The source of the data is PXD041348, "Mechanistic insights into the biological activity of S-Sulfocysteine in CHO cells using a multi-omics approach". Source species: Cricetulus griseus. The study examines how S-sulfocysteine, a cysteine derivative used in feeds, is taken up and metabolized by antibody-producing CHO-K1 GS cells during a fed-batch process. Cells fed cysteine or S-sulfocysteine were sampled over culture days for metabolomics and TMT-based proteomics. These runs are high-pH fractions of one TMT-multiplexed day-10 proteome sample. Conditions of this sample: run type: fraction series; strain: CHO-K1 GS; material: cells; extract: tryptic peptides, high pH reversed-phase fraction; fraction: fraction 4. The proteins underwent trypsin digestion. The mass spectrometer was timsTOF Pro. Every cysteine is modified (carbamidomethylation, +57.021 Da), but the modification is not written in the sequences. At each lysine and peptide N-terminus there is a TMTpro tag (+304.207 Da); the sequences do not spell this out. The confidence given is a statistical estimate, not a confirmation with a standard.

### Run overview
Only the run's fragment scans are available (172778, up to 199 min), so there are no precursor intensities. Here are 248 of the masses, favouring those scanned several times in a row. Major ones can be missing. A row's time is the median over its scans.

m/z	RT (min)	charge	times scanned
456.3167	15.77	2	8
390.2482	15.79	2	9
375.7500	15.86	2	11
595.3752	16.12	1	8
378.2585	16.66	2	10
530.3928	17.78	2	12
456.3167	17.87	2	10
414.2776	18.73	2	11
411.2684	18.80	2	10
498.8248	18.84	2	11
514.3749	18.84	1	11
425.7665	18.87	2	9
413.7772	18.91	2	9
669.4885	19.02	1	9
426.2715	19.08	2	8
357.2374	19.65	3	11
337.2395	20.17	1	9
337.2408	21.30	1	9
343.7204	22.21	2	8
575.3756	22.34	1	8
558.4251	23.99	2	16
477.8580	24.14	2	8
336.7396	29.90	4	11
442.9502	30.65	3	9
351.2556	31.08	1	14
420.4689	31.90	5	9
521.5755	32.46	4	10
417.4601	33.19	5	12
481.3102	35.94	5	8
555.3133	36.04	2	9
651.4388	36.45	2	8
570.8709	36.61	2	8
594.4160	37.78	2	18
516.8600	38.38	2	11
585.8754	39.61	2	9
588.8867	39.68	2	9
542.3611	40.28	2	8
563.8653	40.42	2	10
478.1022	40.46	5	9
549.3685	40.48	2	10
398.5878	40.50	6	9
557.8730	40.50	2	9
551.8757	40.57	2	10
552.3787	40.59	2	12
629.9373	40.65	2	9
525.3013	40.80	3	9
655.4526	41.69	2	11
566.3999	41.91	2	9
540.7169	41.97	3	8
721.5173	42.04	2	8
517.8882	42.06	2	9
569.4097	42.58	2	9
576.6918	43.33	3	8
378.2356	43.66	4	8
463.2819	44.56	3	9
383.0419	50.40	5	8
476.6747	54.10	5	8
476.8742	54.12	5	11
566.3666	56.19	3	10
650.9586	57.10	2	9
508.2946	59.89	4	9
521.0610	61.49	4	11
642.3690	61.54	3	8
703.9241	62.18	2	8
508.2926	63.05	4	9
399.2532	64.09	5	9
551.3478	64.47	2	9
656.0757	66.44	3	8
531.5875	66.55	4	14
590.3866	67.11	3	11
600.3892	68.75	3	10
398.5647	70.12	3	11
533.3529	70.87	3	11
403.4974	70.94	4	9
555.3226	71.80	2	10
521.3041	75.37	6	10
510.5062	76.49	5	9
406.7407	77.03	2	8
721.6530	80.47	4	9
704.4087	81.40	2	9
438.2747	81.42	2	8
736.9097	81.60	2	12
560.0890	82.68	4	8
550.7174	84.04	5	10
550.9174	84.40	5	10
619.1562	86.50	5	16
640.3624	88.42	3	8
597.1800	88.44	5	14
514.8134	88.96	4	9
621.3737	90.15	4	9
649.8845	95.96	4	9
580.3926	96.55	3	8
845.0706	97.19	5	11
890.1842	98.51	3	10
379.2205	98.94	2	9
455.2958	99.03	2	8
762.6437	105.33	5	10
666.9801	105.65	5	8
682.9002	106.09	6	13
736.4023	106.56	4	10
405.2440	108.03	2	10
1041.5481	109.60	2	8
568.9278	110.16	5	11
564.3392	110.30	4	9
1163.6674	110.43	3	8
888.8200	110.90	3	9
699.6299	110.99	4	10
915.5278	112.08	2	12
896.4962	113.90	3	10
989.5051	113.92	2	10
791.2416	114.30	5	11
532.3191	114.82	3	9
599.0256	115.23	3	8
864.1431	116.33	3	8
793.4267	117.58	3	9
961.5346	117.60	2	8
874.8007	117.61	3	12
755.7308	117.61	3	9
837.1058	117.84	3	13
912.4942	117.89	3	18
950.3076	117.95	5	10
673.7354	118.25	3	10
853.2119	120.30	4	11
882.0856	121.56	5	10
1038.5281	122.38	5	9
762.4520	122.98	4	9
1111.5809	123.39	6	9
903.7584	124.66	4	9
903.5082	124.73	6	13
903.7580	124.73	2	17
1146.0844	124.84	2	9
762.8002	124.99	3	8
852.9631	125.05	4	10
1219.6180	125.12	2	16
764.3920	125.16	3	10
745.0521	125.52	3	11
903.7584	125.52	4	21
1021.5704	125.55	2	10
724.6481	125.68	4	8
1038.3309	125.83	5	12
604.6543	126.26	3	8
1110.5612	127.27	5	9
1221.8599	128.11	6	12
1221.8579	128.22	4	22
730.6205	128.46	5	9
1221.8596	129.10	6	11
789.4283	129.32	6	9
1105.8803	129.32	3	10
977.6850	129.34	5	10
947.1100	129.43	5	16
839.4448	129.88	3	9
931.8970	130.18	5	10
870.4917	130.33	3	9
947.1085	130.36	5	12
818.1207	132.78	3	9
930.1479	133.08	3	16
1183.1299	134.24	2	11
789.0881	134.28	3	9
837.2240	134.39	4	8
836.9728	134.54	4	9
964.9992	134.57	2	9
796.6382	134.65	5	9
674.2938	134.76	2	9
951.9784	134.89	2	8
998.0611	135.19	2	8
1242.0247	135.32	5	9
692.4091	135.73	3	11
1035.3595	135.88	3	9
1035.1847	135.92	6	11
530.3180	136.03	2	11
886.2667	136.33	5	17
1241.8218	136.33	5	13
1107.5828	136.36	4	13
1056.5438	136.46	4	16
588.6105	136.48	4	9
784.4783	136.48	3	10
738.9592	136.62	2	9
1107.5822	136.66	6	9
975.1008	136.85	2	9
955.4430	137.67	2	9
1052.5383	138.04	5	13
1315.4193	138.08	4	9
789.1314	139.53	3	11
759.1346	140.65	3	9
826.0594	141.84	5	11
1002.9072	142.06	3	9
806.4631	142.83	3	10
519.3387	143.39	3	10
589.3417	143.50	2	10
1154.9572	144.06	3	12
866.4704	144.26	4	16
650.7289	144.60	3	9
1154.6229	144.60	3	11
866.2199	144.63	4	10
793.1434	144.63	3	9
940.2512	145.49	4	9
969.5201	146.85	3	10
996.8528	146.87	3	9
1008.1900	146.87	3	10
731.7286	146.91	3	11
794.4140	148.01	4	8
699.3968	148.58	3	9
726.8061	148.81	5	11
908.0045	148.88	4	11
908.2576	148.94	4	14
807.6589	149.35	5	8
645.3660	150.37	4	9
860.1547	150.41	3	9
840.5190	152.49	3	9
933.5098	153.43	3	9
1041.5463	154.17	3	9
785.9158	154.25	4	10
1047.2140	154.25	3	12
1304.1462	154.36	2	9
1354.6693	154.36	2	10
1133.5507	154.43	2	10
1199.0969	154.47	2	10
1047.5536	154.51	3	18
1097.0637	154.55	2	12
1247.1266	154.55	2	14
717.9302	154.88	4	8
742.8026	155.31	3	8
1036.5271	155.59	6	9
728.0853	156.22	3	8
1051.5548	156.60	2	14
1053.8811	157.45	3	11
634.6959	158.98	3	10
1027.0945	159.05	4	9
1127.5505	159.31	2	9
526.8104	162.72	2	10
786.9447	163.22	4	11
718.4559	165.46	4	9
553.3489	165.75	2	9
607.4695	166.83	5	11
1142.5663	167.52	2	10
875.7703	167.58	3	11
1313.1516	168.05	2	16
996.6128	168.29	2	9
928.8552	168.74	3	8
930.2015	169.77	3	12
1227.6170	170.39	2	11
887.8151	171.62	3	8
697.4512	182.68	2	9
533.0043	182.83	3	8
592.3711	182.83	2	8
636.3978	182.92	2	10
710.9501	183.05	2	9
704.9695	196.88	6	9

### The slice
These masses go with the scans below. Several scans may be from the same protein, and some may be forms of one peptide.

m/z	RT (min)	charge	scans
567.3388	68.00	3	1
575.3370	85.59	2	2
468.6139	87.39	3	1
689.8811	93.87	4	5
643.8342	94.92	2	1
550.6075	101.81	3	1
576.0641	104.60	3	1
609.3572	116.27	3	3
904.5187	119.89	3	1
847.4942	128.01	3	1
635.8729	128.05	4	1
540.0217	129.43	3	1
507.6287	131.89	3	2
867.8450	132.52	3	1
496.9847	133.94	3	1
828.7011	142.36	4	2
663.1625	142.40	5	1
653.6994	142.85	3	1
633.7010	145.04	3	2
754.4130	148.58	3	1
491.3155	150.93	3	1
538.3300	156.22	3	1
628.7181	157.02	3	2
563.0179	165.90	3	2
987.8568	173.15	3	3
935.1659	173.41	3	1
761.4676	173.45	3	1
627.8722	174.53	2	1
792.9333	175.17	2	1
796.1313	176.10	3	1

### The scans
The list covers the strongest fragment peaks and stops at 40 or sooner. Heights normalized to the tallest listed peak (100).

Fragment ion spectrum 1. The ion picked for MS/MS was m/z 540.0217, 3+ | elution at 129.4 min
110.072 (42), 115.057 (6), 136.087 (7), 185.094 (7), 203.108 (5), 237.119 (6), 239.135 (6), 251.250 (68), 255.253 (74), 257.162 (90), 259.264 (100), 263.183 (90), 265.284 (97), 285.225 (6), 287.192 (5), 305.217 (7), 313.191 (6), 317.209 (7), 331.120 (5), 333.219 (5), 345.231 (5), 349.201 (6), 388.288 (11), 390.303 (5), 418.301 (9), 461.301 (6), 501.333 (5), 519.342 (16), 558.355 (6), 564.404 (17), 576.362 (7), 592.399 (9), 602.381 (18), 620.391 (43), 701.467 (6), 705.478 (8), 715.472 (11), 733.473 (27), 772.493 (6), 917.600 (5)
Peak assignments: 110.07 imm(H), 390.30 a1, 418.30 b1, 501.33 b2-H2O, 519.34 b2, 564.40 y2, 592.40 a3, 602.38 b3-H2O, 620.39 b3, 701.47 y3, 705.48 a4, 715.47 b4-H2O, 733.47 b4, 772.49 y4, 917.60 b6
Candidates, best first:
- LTTLLAHKL, probability 0.99

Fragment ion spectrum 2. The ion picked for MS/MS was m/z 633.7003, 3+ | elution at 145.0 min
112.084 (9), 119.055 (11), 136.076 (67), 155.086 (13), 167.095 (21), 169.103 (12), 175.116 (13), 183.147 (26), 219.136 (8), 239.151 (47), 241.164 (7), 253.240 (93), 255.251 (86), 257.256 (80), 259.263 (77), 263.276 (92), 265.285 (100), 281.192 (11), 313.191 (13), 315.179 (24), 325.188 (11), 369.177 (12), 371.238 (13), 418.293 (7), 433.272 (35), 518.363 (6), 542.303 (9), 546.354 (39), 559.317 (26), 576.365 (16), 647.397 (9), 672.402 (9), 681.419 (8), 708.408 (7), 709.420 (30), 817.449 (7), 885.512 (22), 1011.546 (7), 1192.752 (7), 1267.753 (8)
Peak assignments: 175.12 y1, 576.37 b3, 817.45 y7, 1011.55 y9
Candidates, best first:
- GTLVNVPPPFLGMPR, probability 0.90

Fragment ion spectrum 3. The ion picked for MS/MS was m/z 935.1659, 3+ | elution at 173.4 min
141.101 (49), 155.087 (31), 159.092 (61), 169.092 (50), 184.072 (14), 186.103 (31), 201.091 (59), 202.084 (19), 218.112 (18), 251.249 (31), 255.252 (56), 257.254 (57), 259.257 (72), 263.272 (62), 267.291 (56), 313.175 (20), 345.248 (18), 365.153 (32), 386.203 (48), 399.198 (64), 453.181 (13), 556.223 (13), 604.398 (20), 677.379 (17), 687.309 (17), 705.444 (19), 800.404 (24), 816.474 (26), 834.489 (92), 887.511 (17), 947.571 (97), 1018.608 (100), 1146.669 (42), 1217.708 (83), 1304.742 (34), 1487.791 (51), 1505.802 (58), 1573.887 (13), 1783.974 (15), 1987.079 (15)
Peak assignments: 159.09 imm(W), 184.07 internal SN-H2O, 202.08 internal SN, 218.11 y2, 386.20 y4, 604.40 b3, 705.44 b4, 816.47 b5-H2O, 834.49 b5, 947.57 b6, 1018.61 b7, 1146.67 b8, 1217.71 b9, 1304.74 b10, 1487.79 b12-H2O, 1505.80 b12, 1987.08 b16-H2O
Candidates, best first:
- VSITELAQASNSLISWGQDLPAQA, probability 0.90

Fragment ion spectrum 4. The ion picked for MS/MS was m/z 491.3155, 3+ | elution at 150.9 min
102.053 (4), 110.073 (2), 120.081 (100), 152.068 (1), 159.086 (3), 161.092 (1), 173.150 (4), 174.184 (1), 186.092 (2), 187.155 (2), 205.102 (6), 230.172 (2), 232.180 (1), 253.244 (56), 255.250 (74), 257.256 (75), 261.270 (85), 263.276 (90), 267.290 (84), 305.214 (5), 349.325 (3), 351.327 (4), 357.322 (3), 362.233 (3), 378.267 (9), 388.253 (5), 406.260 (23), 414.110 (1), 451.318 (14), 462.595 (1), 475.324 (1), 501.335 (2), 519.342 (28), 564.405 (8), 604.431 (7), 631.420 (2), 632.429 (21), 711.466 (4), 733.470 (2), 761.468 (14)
Peak assignments: 102.05 imm(E), 120.08 imm(F), 305.21 tag ion, 378.27 a1, 406.26 b1, 451.32 y1, 501.34 b2-H2O, 519.34 b2, 564.41 y2, 604.43 a3, 632.43 b3, 711.47 y3, 733.47 a4, 761.47 b4
Candidates, best first:
- TLLEFLK, probability 0.95

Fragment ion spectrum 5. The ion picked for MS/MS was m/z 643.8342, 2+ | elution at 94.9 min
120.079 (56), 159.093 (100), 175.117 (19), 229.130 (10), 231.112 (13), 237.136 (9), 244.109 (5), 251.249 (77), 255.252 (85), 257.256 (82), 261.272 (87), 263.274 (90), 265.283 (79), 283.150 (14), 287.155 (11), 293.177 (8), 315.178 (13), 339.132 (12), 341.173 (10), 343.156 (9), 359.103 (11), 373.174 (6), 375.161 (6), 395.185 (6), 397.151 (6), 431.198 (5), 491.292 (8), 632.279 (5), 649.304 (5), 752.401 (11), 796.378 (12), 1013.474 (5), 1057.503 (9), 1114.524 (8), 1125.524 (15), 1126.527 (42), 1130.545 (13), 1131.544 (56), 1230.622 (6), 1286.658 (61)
Peak assignments: 120.08 imm(F), 159.09 imm(W), 175.12 y1, 491.29 b1, 632.28 y5-NH3, 649.30 y5, 752.40 b3, 796.38 y6, 1013.47 b5, 1286.66 p
Candidates, best first:
- WFNTCVR, probability 0.99

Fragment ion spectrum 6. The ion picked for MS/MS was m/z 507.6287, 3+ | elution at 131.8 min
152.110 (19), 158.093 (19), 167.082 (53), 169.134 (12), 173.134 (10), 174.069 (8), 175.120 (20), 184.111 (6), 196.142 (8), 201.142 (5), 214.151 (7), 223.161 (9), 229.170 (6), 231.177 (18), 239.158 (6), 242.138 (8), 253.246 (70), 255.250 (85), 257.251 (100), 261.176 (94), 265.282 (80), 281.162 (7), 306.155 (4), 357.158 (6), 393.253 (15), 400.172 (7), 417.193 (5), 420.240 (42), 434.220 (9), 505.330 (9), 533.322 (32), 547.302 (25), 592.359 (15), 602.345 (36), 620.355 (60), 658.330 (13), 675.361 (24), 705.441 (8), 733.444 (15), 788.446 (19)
Peak assignments: 158.09 y1-NH3, 175.12 y1, 306.16 y2, 417.19 y3-NH3, 420.24 b1, 434.22 y3, 505.33 a2, 533.32 b2, 547.30 y4, 592.36 a3, 602.35 b3-H2O, 620.36 b3, 658.33 y5-NH3, 675.36 y5, 733.44 b4, 788.45 y6
Candidates, best first:
- DLSLLQIQMR, probability 0.99

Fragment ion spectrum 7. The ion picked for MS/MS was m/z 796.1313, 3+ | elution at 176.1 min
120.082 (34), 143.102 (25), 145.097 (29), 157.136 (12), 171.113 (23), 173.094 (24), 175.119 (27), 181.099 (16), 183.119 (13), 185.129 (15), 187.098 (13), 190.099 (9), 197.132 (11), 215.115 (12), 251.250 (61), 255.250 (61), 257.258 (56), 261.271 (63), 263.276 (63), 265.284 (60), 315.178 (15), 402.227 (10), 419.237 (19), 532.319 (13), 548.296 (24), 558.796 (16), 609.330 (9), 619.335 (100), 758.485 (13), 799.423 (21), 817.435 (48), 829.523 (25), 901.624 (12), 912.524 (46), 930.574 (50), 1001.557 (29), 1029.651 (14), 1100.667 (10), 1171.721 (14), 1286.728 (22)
Peak assignments: 120.08 imm(F), 171.11 internal VA, 175.12 y1, 185.13 internal LA, 419.24 y3, 532.32 y4, 548.30 b3, 619.34 b4, 758.49 y6, 799.42 b6-H2O, 817.44 b6, 829.52 y7, 912.52 b7-H2O, 930.57 y8, 1001.56 b8, 1029.65 y9, 1100.67 y10, 1171.72 y11
Candidates, best first:
- AGDAPTLADVAAVTALLLPFR, probability 0.99

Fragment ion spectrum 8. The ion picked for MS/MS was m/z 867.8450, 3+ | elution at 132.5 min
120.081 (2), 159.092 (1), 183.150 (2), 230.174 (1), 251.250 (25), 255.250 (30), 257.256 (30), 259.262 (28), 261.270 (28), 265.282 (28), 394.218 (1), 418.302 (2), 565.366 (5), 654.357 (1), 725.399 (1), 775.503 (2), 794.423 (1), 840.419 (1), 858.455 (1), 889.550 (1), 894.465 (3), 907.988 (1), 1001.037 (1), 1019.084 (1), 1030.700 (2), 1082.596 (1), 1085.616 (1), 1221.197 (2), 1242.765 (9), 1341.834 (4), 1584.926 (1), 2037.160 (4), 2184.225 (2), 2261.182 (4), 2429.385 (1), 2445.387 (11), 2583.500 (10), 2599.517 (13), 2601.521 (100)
Peak assignments: 120.08 imm(F), 418.30 b1, 565.37 b2, 775.50 b4, 889.55 b5, 1019.08 y12(2+), 1030.70 y3, 1242.77 y5, 1341.83 y6, 1584.93 y8, 2037.16 y12, 2184.23 y13, 2601.52 p
Candidates, best first:
- LFPLNQQDVPDKFK, probability 0.90

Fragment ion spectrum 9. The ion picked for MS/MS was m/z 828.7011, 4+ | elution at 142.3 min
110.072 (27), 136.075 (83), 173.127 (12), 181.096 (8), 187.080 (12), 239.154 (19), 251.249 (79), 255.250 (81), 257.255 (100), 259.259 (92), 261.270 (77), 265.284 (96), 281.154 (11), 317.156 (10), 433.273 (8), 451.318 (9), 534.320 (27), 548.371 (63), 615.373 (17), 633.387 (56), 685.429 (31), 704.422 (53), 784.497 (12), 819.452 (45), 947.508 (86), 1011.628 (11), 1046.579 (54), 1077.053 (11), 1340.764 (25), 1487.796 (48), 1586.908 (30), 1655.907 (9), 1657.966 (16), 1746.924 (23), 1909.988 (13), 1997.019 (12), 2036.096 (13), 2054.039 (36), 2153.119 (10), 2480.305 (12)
Peak assignments: 110.07 imm(H), 136.08 imm(Y), 433.27 b1, 451.32 y1, 534.32 b2, 548.37 y2, 615.37 b3-H2O, 633.39 b3, 685.43 y3, 704.42 b4, 784.50 y4, 819.45 b5, 947.51 b6, 1011.63 y7, 1046.58 b7, 1077.05 y17(2+), 1340.76 y10, 1586.91 y12, 1746.92 y13, 1909.99 y14, 1997.02 y15, 2054.04 y16, 2153.12 y17
Candidates, best first:
- QTVADQVLVGSYCVFSNQGGLVHPK, probability 0.99

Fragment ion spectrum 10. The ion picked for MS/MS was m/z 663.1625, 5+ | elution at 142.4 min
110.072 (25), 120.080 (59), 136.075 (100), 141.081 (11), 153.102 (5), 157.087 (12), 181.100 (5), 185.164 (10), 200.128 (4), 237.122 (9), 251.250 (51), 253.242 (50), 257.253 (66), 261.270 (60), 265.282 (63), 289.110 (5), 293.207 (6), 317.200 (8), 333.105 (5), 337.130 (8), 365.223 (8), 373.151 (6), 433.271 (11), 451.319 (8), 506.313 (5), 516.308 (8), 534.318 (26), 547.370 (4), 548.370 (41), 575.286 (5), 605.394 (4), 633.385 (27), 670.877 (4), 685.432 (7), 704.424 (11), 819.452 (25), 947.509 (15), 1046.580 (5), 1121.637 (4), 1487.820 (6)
Same neutral mass as scan 9, at another charge and at about the same time. Recurring here: that scan's b3, b4, b5, b6, b7, y1, y2 and y3.
Peak assignments: 110.07 imm(H), 120.08 imm(F), 136.08 imm(Y), 433.27 b1, 451.32 y1, 506.31 y7(2+), 516.31 b2-H2O, 534.32 b2, 548.37 y2, 605.39 a3, 633.39 b3, 670.88 y10(2+), 685.43 y3, 704.42 b4, 819.45 b5, 947.51 b6, 1046.58 b7, 1487.82 y11
Candidates, best first:
- QTVADQVLVGSYCVFSNQGGLVHPK, probability 0.99

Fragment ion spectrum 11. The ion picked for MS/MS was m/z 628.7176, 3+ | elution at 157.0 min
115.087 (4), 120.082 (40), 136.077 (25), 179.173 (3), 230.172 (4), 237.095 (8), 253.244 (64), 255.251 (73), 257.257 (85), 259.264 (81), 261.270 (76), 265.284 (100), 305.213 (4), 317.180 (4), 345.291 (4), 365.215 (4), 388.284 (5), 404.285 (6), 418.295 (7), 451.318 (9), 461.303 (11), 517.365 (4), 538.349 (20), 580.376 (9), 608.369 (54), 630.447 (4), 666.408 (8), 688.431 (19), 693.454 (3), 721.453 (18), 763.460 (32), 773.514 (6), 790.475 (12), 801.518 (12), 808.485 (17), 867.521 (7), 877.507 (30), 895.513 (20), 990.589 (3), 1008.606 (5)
Peak assignments: 120.08 imm(F), 305.21 tag ion, 404.29 b1, 451.32 y1, 461.30 b2, 538.35 y2, 580.38 a3, 608.37 b3, 666.41 y3, 693.45 a4, 721.45 b4, 763.46 y4, 790.48 b5-H2O, 808.49 b5, 867.52 a6, 877.51 b6-H2O, 895.51 b6, 990.59 b7-H2O, 1008.61 b7
Candidates, best first:
- VGFLSSLLPQSK, probability 0.99

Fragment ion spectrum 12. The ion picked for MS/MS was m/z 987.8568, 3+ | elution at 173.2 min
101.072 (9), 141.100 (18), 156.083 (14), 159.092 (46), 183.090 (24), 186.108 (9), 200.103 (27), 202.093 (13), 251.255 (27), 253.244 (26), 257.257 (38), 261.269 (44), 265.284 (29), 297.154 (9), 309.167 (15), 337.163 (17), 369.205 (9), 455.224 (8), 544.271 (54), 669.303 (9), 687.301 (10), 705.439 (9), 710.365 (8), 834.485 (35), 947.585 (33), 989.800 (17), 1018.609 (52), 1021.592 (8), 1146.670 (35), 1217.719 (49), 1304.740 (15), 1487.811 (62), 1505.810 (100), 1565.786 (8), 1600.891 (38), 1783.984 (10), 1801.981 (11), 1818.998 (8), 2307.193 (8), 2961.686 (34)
Against scan 3, this peptide measures about 158.07 Da heavier. The peaks in common include scan 3's b4, b5, b6, b7, b8, b9, b10 and b12. Moved by the same mass: scan 3's y4 to 544.27 (y6 here).
Peak assignments: 101.07 imm(Q), 159.09 imm(W), 200.10 internal AQ, 297.15 internal PAQ, 455.22 internal PAQAS, 544.27 y6, 705.44 b4, 834.49 b5, 947.59 b6, 1018.61 b7, 1146.67 b8, 1217.72 b9, 1304.74 b10, 1487.81 b12-H2O, 1505.81 b12, 1600.89 b13-H2O, 1801.98 b15-NH3, 1819.00 b15
Candidates, best first:
- VSITELAQASNSLISWGQDLPAQASA, probability 0.90

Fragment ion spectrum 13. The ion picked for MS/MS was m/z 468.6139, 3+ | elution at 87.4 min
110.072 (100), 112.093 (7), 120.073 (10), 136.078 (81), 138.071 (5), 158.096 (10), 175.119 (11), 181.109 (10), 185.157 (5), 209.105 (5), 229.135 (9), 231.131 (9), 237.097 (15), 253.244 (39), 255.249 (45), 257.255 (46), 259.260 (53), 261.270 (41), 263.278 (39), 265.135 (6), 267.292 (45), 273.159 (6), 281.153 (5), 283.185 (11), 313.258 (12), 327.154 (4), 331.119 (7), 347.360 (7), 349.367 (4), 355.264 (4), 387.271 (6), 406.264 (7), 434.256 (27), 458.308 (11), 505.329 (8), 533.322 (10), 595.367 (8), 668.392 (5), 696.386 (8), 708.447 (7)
Peak assignments: 110.07 imm(H), 136.08 imm(Y), 175.12 y1, 387.27 y3, 406.26 a1, 434.26 b1, 458.31 y4, 505.33 a2, 533.32 b2, 595.37 y5, 668.39 a3, 696.39 b3, 708.45 y6
Candidates, best first:
- EVYLHAIVR, probability 0.99

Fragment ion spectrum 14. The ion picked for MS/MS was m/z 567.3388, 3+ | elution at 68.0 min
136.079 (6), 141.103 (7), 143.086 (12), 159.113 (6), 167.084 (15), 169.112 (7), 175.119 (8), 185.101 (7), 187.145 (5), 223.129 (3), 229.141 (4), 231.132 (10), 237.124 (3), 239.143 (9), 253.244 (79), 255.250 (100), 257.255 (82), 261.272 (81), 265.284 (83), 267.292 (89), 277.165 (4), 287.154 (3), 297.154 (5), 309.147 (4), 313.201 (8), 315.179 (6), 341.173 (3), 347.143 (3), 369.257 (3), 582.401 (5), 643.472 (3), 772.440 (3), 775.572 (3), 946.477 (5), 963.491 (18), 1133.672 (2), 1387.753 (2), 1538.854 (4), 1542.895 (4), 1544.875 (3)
Peak assignments: 175.12 y1, 369.26 b1(2+), 946.48 y9-NH3, 963.49 y9
Candidates, best first:
- KPSTIATSMR, probability 0.30

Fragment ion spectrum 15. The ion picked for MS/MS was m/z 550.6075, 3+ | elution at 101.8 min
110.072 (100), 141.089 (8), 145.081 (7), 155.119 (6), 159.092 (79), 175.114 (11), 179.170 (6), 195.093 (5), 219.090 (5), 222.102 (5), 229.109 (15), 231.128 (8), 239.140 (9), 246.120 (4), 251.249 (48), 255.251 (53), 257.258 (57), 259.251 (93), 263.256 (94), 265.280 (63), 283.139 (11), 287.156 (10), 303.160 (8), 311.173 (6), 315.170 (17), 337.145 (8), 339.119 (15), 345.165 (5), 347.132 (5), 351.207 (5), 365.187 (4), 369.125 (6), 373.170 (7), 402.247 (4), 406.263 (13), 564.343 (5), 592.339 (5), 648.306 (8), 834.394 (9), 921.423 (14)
Peak assignments: 110.07 imm(H), 159.09 imm(W), 402.25 y3, 406.26 b1, 564.34 a2, 592.34 b2, 648.31 y5, 834.39 y6, 921.42 y7
Candidates, best first:
- TWHSWMDNIR, probability 0.99

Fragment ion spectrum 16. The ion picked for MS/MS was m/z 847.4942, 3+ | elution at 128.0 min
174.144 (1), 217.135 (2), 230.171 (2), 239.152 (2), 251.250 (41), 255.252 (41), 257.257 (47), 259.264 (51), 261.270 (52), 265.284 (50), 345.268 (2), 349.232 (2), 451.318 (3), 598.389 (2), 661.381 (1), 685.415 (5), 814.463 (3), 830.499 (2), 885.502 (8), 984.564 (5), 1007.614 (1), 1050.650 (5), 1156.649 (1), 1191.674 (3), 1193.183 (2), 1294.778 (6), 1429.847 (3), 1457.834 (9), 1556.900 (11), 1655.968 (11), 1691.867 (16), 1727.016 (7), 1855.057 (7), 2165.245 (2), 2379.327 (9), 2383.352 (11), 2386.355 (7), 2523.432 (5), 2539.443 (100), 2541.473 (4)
Peak assignments: 451.32 y1, 598.39 y2, 685.42 y3, 814.46 y4, 885.50 y5, 984.56 y6, 1050.65 b4, 1294.78 b6, 1429.85 a7, 1457.83 b7, 1556.90 b8, 1655.97 b9, 1727.02 b10, 2165.25 y13
Candidates, best first:
- AQNKPFYVVAESFK, probability 0.90

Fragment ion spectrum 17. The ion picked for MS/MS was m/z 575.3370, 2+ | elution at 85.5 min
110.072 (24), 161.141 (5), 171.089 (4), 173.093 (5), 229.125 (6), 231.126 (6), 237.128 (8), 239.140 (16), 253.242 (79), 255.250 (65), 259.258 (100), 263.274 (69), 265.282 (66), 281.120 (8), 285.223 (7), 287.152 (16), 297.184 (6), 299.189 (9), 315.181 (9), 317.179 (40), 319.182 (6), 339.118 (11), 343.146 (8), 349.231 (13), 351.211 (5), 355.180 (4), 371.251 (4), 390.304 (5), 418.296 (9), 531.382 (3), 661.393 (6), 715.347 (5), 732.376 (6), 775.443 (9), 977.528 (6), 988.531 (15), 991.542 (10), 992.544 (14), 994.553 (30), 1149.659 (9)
Peak assignments: 390.30 a1, 418.30 b1, 661.39 b3, 715.35 y6-NH3, 732.38 y6, 775.44 b4
Candidates, best first:
- IWGNVTR, probability 0.40

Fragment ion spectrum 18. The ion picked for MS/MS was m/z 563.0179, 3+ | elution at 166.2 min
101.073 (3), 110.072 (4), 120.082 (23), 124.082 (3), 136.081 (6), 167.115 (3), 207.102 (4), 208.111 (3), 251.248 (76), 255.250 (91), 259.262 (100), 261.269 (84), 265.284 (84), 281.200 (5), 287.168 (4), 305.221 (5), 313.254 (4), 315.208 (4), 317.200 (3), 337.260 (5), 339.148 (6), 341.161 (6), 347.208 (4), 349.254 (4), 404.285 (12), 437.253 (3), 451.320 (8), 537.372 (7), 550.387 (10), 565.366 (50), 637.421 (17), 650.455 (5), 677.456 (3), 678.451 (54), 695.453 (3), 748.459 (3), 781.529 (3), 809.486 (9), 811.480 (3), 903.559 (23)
Peak assignments: 120.08 imm(F), 451.32 y1, 537.37 a2, 550.39 y2, 565.37 b2, 637.42 y3, 650.46 a3, 678.45 b3, 748.46 y4-NH3, 809.49 b4
Candidates, best first:
- FLLMLQSVK, probability 0.99

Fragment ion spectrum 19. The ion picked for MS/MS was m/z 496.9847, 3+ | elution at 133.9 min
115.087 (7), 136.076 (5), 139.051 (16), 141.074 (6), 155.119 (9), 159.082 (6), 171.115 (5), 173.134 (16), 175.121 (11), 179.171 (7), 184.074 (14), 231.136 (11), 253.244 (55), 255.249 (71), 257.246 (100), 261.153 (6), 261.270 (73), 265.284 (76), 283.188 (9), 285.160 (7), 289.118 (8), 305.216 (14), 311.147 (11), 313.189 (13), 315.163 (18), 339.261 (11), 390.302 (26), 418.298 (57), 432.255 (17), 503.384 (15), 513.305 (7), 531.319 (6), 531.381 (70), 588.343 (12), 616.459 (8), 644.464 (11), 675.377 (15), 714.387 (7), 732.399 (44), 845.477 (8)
Peak assignments: 175.12 y1, 305.22 tag ion, 315.16 internal LGSG, 390.30 a1, 418.30 b1, 432.26 y4, 503.38 a2, 513.31 y5-H2O, 531.32 y5, 531.38 b2, 588.34 y6, 644.46 b3, 675.38 y7, 714.39 y8-H2O, 732.40 y8, 845.48 y9
Candidates, best first:
- LLLLGSGVGTVR, probability 0.99

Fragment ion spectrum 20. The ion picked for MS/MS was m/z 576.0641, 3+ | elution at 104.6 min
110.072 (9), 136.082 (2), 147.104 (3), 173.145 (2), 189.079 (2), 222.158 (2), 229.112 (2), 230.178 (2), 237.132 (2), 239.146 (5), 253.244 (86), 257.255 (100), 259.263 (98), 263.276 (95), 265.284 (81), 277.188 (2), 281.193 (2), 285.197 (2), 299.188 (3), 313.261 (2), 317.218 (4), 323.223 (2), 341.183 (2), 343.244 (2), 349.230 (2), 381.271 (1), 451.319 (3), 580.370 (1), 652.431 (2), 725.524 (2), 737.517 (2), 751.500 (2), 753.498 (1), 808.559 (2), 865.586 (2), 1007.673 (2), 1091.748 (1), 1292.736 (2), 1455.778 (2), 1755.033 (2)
Peak assignments: 451.32 y1, 737.52 b1, 808.56 b2, 1091.75 b5
Candidates, best first:
- KAVLAALK, probability 0.75
- KLLGRVK, probability 0.15
Different peptides fit this precursor.

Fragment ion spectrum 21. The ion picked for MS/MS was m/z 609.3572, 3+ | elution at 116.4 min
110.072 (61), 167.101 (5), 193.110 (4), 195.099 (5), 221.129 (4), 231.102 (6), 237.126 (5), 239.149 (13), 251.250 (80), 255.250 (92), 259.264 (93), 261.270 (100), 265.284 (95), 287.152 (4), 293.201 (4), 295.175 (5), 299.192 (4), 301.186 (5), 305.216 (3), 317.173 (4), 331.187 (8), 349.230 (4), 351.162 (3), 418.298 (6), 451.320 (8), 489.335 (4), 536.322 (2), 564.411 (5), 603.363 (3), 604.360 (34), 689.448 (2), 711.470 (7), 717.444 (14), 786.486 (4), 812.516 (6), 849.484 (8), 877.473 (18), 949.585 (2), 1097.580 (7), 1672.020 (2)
Peak assignments: 110.07 imm(H), 305.22 tag ion, 418.30 b1, 451.32 y1, 489.34 b2, 564.41 y2, 604.36 b3, 689.45 a4, 711.47 y3, 717.44 b4, 812.52 y4, 849.48 a5, 877.47 b5, 949.59 y5, 1097.58 b7-H2O
Candidates, best first:
- IADLCHTFIK, probability 0.99

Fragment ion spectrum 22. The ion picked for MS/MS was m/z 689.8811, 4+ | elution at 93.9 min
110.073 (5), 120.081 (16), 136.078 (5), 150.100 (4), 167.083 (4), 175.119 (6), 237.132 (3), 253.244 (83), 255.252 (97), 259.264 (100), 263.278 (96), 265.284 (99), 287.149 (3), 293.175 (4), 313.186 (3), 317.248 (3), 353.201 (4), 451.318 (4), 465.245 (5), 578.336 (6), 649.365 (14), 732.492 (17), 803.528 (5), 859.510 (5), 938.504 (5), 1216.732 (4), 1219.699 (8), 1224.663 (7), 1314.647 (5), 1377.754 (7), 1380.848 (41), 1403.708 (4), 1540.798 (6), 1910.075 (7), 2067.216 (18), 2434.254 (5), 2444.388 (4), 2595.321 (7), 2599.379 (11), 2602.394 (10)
Peak assignments: 120.08 imm(F), 136.08 imm(Y), 175.12 y1, 938.50 y9, 1216.73 b5, 1540.80 y14
Candidates, best first:
- QGFFKPEYGRPSLSAPNPR, probability 0.60

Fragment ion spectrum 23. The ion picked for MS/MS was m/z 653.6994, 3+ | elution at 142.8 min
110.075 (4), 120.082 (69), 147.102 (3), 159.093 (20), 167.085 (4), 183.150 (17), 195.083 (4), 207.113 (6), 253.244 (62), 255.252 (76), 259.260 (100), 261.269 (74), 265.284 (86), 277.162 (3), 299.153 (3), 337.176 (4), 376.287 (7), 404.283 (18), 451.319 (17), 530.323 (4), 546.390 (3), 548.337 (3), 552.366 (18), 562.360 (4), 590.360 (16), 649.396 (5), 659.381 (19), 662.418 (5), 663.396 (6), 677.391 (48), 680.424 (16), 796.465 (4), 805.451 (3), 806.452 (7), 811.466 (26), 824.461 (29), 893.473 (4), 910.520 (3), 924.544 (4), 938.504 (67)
Peak assignments: 120.08 imm(F), 159.09 imm(W), 376.29 a1, 404.28 b1, 451.32 y1, 552.37 y2, 562.36 a2, 590.36 b2, 649.40 a3, 659.38 b3-H2O, 662.42 y3-H2O, 663.40 y3-NH3, 677.39 b3, 680.42 y3, 796.47 a4, 806.45 b4-H2O, 811.47 y4, 824.46 b4, 924.54 y5, 938.50 b5
Candidates, best first:
- VWSFNPIMQTK, probability 0.90

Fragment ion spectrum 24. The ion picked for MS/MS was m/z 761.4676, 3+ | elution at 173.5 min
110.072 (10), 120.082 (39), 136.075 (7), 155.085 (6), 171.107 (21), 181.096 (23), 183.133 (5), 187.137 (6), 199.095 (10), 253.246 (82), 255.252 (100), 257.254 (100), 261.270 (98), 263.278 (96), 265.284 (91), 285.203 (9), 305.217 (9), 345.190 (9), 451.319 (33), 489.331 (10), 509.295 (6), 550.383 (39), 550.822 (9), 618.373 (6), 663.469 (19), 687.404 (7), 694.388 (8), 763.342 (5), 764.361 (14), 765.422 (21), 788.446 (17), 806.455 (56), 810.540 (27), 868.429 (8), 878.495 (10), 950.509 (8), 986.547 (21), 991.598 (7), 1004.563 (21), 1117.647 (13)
Peak assignments: 120.08 imm(F), 451.32 y1, 489.33 b2, 550.38 y2, 618.37 b3, 663.47 y3, 687.40 b4-H2O, 788.45 b5-H2O, 806.46 b5, 810.54 y4, 986.55 b7-H2O, 1004.56 b7, 1117.65 b8
Candidates, best first:
- AIESTPTLIELFLVK, probability 0.99

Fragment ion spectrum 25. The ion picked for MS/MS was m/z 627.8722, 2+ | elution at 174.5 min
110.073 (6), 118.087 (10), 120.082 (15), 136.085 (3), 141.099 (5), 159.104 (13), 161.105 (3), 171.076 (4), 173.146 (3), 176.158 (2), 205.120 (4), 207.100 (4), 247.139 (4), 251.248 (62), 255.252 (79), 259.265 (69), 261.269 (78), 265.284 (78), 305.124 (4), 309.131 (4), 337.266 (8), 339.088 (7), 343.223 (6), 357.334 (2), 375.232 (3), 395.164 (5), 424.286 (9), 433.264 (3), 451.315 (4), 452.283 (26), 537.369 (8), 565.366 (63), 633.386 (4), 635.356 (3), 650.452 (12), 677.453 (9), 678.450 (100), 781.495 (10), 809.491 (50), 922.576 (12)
Relative to scan 18, the neutral mass is about 432.30 Da lighter. Recurring here: that scan's b2, b3 and b4. Moved by the same mass: that scan's y2 to 118.09 (y1 here), y3 to 205.12 (y2 here).
Peak assignments: 118.09 y1, 120.08 imm(F), 205.12 y2, 424.29 a1, 452.28 b1, 537.37 a2, 565.37 b2, 650.45 a3, 678.45 b3, 781.50 a4, 809.49 b4, 922.58 b5
Candidates, best first:
- FLLMLQSV, probability 0.99

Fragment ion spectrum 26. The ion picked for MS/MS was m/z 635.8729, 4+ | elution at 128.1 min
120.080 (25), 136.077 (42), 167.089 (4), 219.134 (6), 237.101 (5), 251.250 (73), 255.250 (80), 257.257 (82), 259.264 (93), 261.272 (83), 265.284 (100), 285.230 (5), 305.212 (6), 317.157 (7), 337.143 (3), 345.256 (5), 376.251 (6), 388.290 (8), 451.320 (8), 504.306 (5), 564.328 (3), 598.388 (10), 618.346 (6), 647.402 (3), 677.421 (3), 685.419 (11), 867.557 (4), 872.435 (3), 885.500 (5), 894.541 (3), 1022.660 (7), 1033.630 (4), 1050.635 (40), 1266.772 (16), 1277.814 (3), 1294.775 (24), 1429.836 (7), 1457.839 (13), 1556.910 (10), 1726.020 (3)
The same neutral mass as scan 16, in a different charge state and at about the same time. Recurring here: scan 16's b6, b7, b8, y1, y2, y3 and y5.
Peak assignments: 120.08 imm(F), 136.08 imm(Y), 305.21 tag ion, 376.25 b1, 451.32 y1, 504.31 b2, 598.39 y2, 618.35 b3, 685.42 y3, 885.50 y5, 1033.63 b4-NH3, 1266.77 a6, 1294.78 b6, 1429.84 a7, 1457.84 b7, 1556.91 b8
Candidates, best first:
- AQNKPFYVVAESFK, probability 0.99

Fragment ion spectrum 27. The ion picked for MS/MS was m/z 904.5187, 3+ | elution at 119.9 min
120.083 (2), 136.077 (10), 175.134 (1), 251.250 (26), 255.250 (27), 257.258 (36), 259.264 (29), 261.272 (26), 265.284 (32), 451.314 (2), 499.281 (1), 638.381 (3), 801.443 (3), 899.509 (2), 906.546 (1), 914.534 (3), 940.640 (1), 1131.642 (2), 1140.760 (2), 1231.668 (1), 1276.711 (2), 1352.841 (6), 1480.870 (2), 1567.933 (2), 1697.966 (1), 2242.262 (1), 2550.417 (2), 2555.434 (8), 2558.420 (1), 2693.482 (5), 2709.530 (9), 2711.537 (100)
Peak assignments: 120.08 imm(F), 136.08 imm(Y), 451.31 y1, 638.38 b3, 801.44 b4, 899.51 y11(2+), 914.53 b5, 940.64 y3, 1140.76 y5, 1231.67 b8, 1352.84 y7, 1480.87 y8, 1567.93 y9, 2242.26 y15-H2O, 2711.54 p
Candidates, best first:
- FSVYITESQPDLSGKK, probability 0.90

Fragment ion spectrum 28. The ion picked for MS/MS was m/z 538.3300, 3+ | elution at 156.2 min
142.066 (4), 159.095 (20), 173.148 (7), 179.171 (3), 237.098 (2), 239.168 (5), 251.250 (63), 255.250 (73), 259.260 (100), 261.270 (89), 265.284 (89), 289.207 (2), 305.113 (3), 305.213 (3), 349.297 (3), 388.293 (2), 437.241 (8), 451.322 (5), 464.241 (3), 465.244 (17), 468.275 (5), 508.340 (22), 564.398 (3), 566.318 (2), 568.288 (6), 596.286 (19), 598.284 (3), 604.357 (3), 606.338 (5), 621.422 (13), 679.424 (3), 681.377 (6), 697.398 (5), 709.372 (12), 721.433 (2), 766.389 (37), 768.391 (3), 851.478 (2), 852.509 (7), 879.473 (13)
Peak assignments: 305.21 tag ion, 451.32 y1, 465.24 b1, 508.34 y2, 568.29 a2, 596.29 b2, 621.42 y3, 681.38 a3, 709.37 b3, 766.39 b4, 851.48 a5, 879.47 b5
Candidates, best first:
- CMLGLLLGK, probability 0.99

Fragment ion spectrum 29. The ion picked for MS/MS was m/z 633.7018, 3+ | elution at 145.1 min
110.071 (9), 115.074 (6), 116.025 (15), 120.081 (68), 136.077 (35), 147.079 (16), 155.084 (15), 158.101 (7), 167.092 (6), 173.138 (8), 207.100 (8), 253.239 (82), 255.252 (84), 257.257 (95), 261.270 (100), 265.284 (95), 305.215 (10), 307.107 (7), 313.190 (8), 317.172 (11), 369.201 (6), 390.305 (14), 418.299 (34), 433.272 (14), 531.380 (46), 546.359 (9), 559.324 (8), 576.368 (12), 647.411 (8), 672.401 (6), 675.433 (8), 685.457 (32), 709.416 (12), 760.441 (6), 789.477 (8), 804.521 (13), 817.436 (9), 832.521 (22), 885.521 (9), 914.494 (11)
Peak assignments: 120.08 imm(F), 305.22 tag ion, 576.37 b3, 675.43 b4, 789.48 b5, 817.44 y7, 914.49 y8
Candidates, best first:
- GTLVNVPPPFLGMPR, probability 0.90

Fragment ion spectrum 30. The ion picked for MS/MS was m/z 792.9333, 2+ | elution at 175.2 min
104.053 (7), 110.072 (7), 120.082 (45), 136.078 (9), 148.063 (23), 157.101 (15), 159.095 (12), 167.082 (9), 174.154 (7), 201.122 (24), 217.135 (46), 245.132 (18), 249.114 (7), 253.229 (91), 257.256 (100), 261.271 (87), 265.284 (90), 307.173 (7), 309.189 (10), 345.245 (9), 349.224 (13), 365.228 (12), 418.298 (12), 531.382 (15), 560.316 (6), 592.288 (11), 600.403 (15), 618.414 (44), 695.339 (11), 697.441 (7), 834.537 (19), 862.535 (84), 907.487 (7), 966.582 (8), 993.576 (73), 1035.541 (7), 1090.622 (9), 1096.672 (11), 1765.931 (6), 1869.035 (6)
Peak assignments: 104.05 imm(M), 120.08 imm(F), 418.30 b1, 531.38 b2, 600.40 b3-H2O, 618.41 b3, 834.54 a5, 862.54 b5, 993.58 b6, 1090.62 b7
Candidates, best first:
- LLSPFMPFVTE, probability 0.99

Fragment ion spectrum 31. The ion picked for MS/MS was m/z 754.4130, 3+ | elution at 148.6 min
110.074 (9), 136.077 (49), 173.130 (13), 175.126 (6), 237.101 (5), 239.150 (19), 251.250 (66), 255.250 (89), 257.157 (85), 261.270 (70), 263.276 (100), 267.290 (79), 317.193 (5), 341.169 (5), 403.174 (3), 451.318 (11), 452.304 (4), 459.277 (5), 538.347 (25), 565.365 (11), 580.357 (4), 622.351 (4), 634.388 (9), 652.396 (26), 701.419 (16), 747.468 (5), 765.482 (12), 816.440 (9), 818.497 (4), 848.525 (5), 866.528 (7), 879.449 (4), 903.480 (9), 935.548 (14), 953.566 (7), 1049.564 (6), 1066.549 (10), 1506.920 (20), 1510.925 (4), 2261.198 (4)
Peak assignments: 136.08 imm(Y), 451.32 y1, 538.35 y2, 565.37 b2, 634.39 b3-H2O, 652.40 b3, 701.42 y3, 747.47 b4-H2O, 765.48 b4, 816.44 y4, 848.53 b5-H2O, 866.53 b5, 903.48 y5, 935.55 b6-H2O, 953.57 b6
Candidates, best first:
- FISLTSLEYSDYSK, probability 0.99

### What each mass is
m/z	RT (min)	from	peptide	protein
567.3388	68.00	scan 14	KPSTIATSMR (only a guess)	Eif6, if the peptide is right
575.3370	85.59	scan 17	IWGNVTR (only a guess)	U6 snRNA-associated Sm-like protein LSm2 (A0A061IM03), if the peptide is right
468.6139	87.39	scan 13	EVYLHAIVR	U6 snRNA-associated Sm-like protein LSm2 (A0A061IM03)
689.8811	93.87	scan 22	QGFFKPEYGRPSLSAPNPR (uncertain)	U6 snRNA-associated Sm-like protein LSm2 (A0A061IM03), if the peptide is right
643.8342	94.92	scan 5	WFNTCVR	U6 snRNA-associated Sm-like protein LSm2 (A0A061IM03)
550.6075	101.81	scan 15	TWHSWMDNIR	U6 snRNA-associated Sm-like protein LSm2 (A0A061IM03)
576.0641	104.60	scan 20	KAVLAALK (uncertain)	U6 snRNA-associated Sm-like protein LSm2 (A0A061IM03), if the peptide is right
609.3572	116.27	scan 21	IADLCHTFIK	Eif2b1
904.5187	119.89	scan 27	FSVYITESQPDLSGKK	Eif2b1
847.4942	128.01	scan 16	AQNKPFYVVAESFK	Eif2b1
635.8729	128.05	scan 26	AQNKPFYVVAESFK	Eif2b1
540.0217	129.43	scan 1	LTTLLAHKL	Wdr91
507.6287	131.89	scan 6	DLSLLQIQMR	Naa15
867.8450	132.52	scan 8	LFPLNQQDVPDKFK	Eif2b1
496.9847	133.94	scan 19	LLLLGSGVGTVR	Wdr91
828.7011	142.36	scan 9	QTVADQVLVGSYCVFSNQGGLVHPK	Eif6
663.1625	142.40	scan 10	QTVADQVLVGSYCVFSNQGGLVHPK	Eif6
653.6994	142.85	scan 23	VWSFNPIMQTK	Wdr91
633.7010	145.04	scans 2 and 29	GTLVNVPPPFLGMPR	U6 snRNA-associated Sm-like protein LSm2 (A0A061IM03)
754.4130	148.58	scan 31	FISLTSLEYSDYSK	Eif2b1
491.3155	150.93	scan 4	TLLEFLK	Eif2b1
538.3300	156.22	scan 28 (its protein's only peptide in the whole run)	CMLGLLLGK	Dcun1d4 (rests on one peptide)
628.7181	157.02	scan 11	VGFLSSLLPQSK	Wdr91
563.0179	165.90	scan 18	FLLMLQSVK	Naa15
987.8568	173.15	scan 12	VSITELAQASNSLISWGQDLPAQASA	DDRGK domain-containing protein 1 (G3H437)
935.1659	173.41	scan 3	VSITELAQASNSLISWGQDLPAQA	DDRGK domain-containing protein 1 (G3H437)
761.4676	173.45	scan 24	AIESTPTLIELFLVK	Naa15
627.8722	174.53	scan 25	FLLMLQSV	Naa15
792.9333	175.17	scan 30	LLSPFMPFVTE	U6 snRNA-associated Sm-like protein LSm2 (A0A061IM03)
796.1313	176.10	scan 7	AGDAPTLADVAAVTALLLPFR	U6 snRNA-associated Sm-like protein LSm2 (A0A061IM03)

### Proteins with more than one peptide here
- Scans 1, 11, 19 and 23: 4 peptides of WD repeat-containing protein 91 (Wdr91, A0A8C2MVL0). These scans cover residues 259-270, 432-442, 463-474 and 737-745 of its 745 residues.
- Scans 2, 5, 7, 13, 15, 29 and 30: 6 peptides of U6 snRNA-associated Sm-like protein LSm2 (H671_1g2778, A0A061IM03). These scans cover residues 377-397, 414-420, 843-857, 932-941, 1102-1110 and 1313-1323 of its 2389 residues. Scans 17, 20 and 22 may belong here too.
- Scans 3 and 12: 2 peptides of DDRGK domain-containing protein 1 (I79_005032, G3H437). These scans cover residues 320-345 of its 345 residues.
- Scans 4, 8, 16, 21, 26, 27 and 31: 6 peptides of Translation initiation factor eIF2B subunit alpha (Eif2b1, A0A8C2MXF7). These scans cover residues 29-35, 75-88, 111-120, 148-163, 221-234 and 238-251 of its 305 residues.
- Scans 6, 18, 24 and 25: 4 peptides of N-alpha-acetyltransferase 15, NatA auxiliary subunit isoform X2 (Naa15, A0A8C2MAB8). These scans cover residues 119-128, 400-414 and 688-696 of its 865 residues.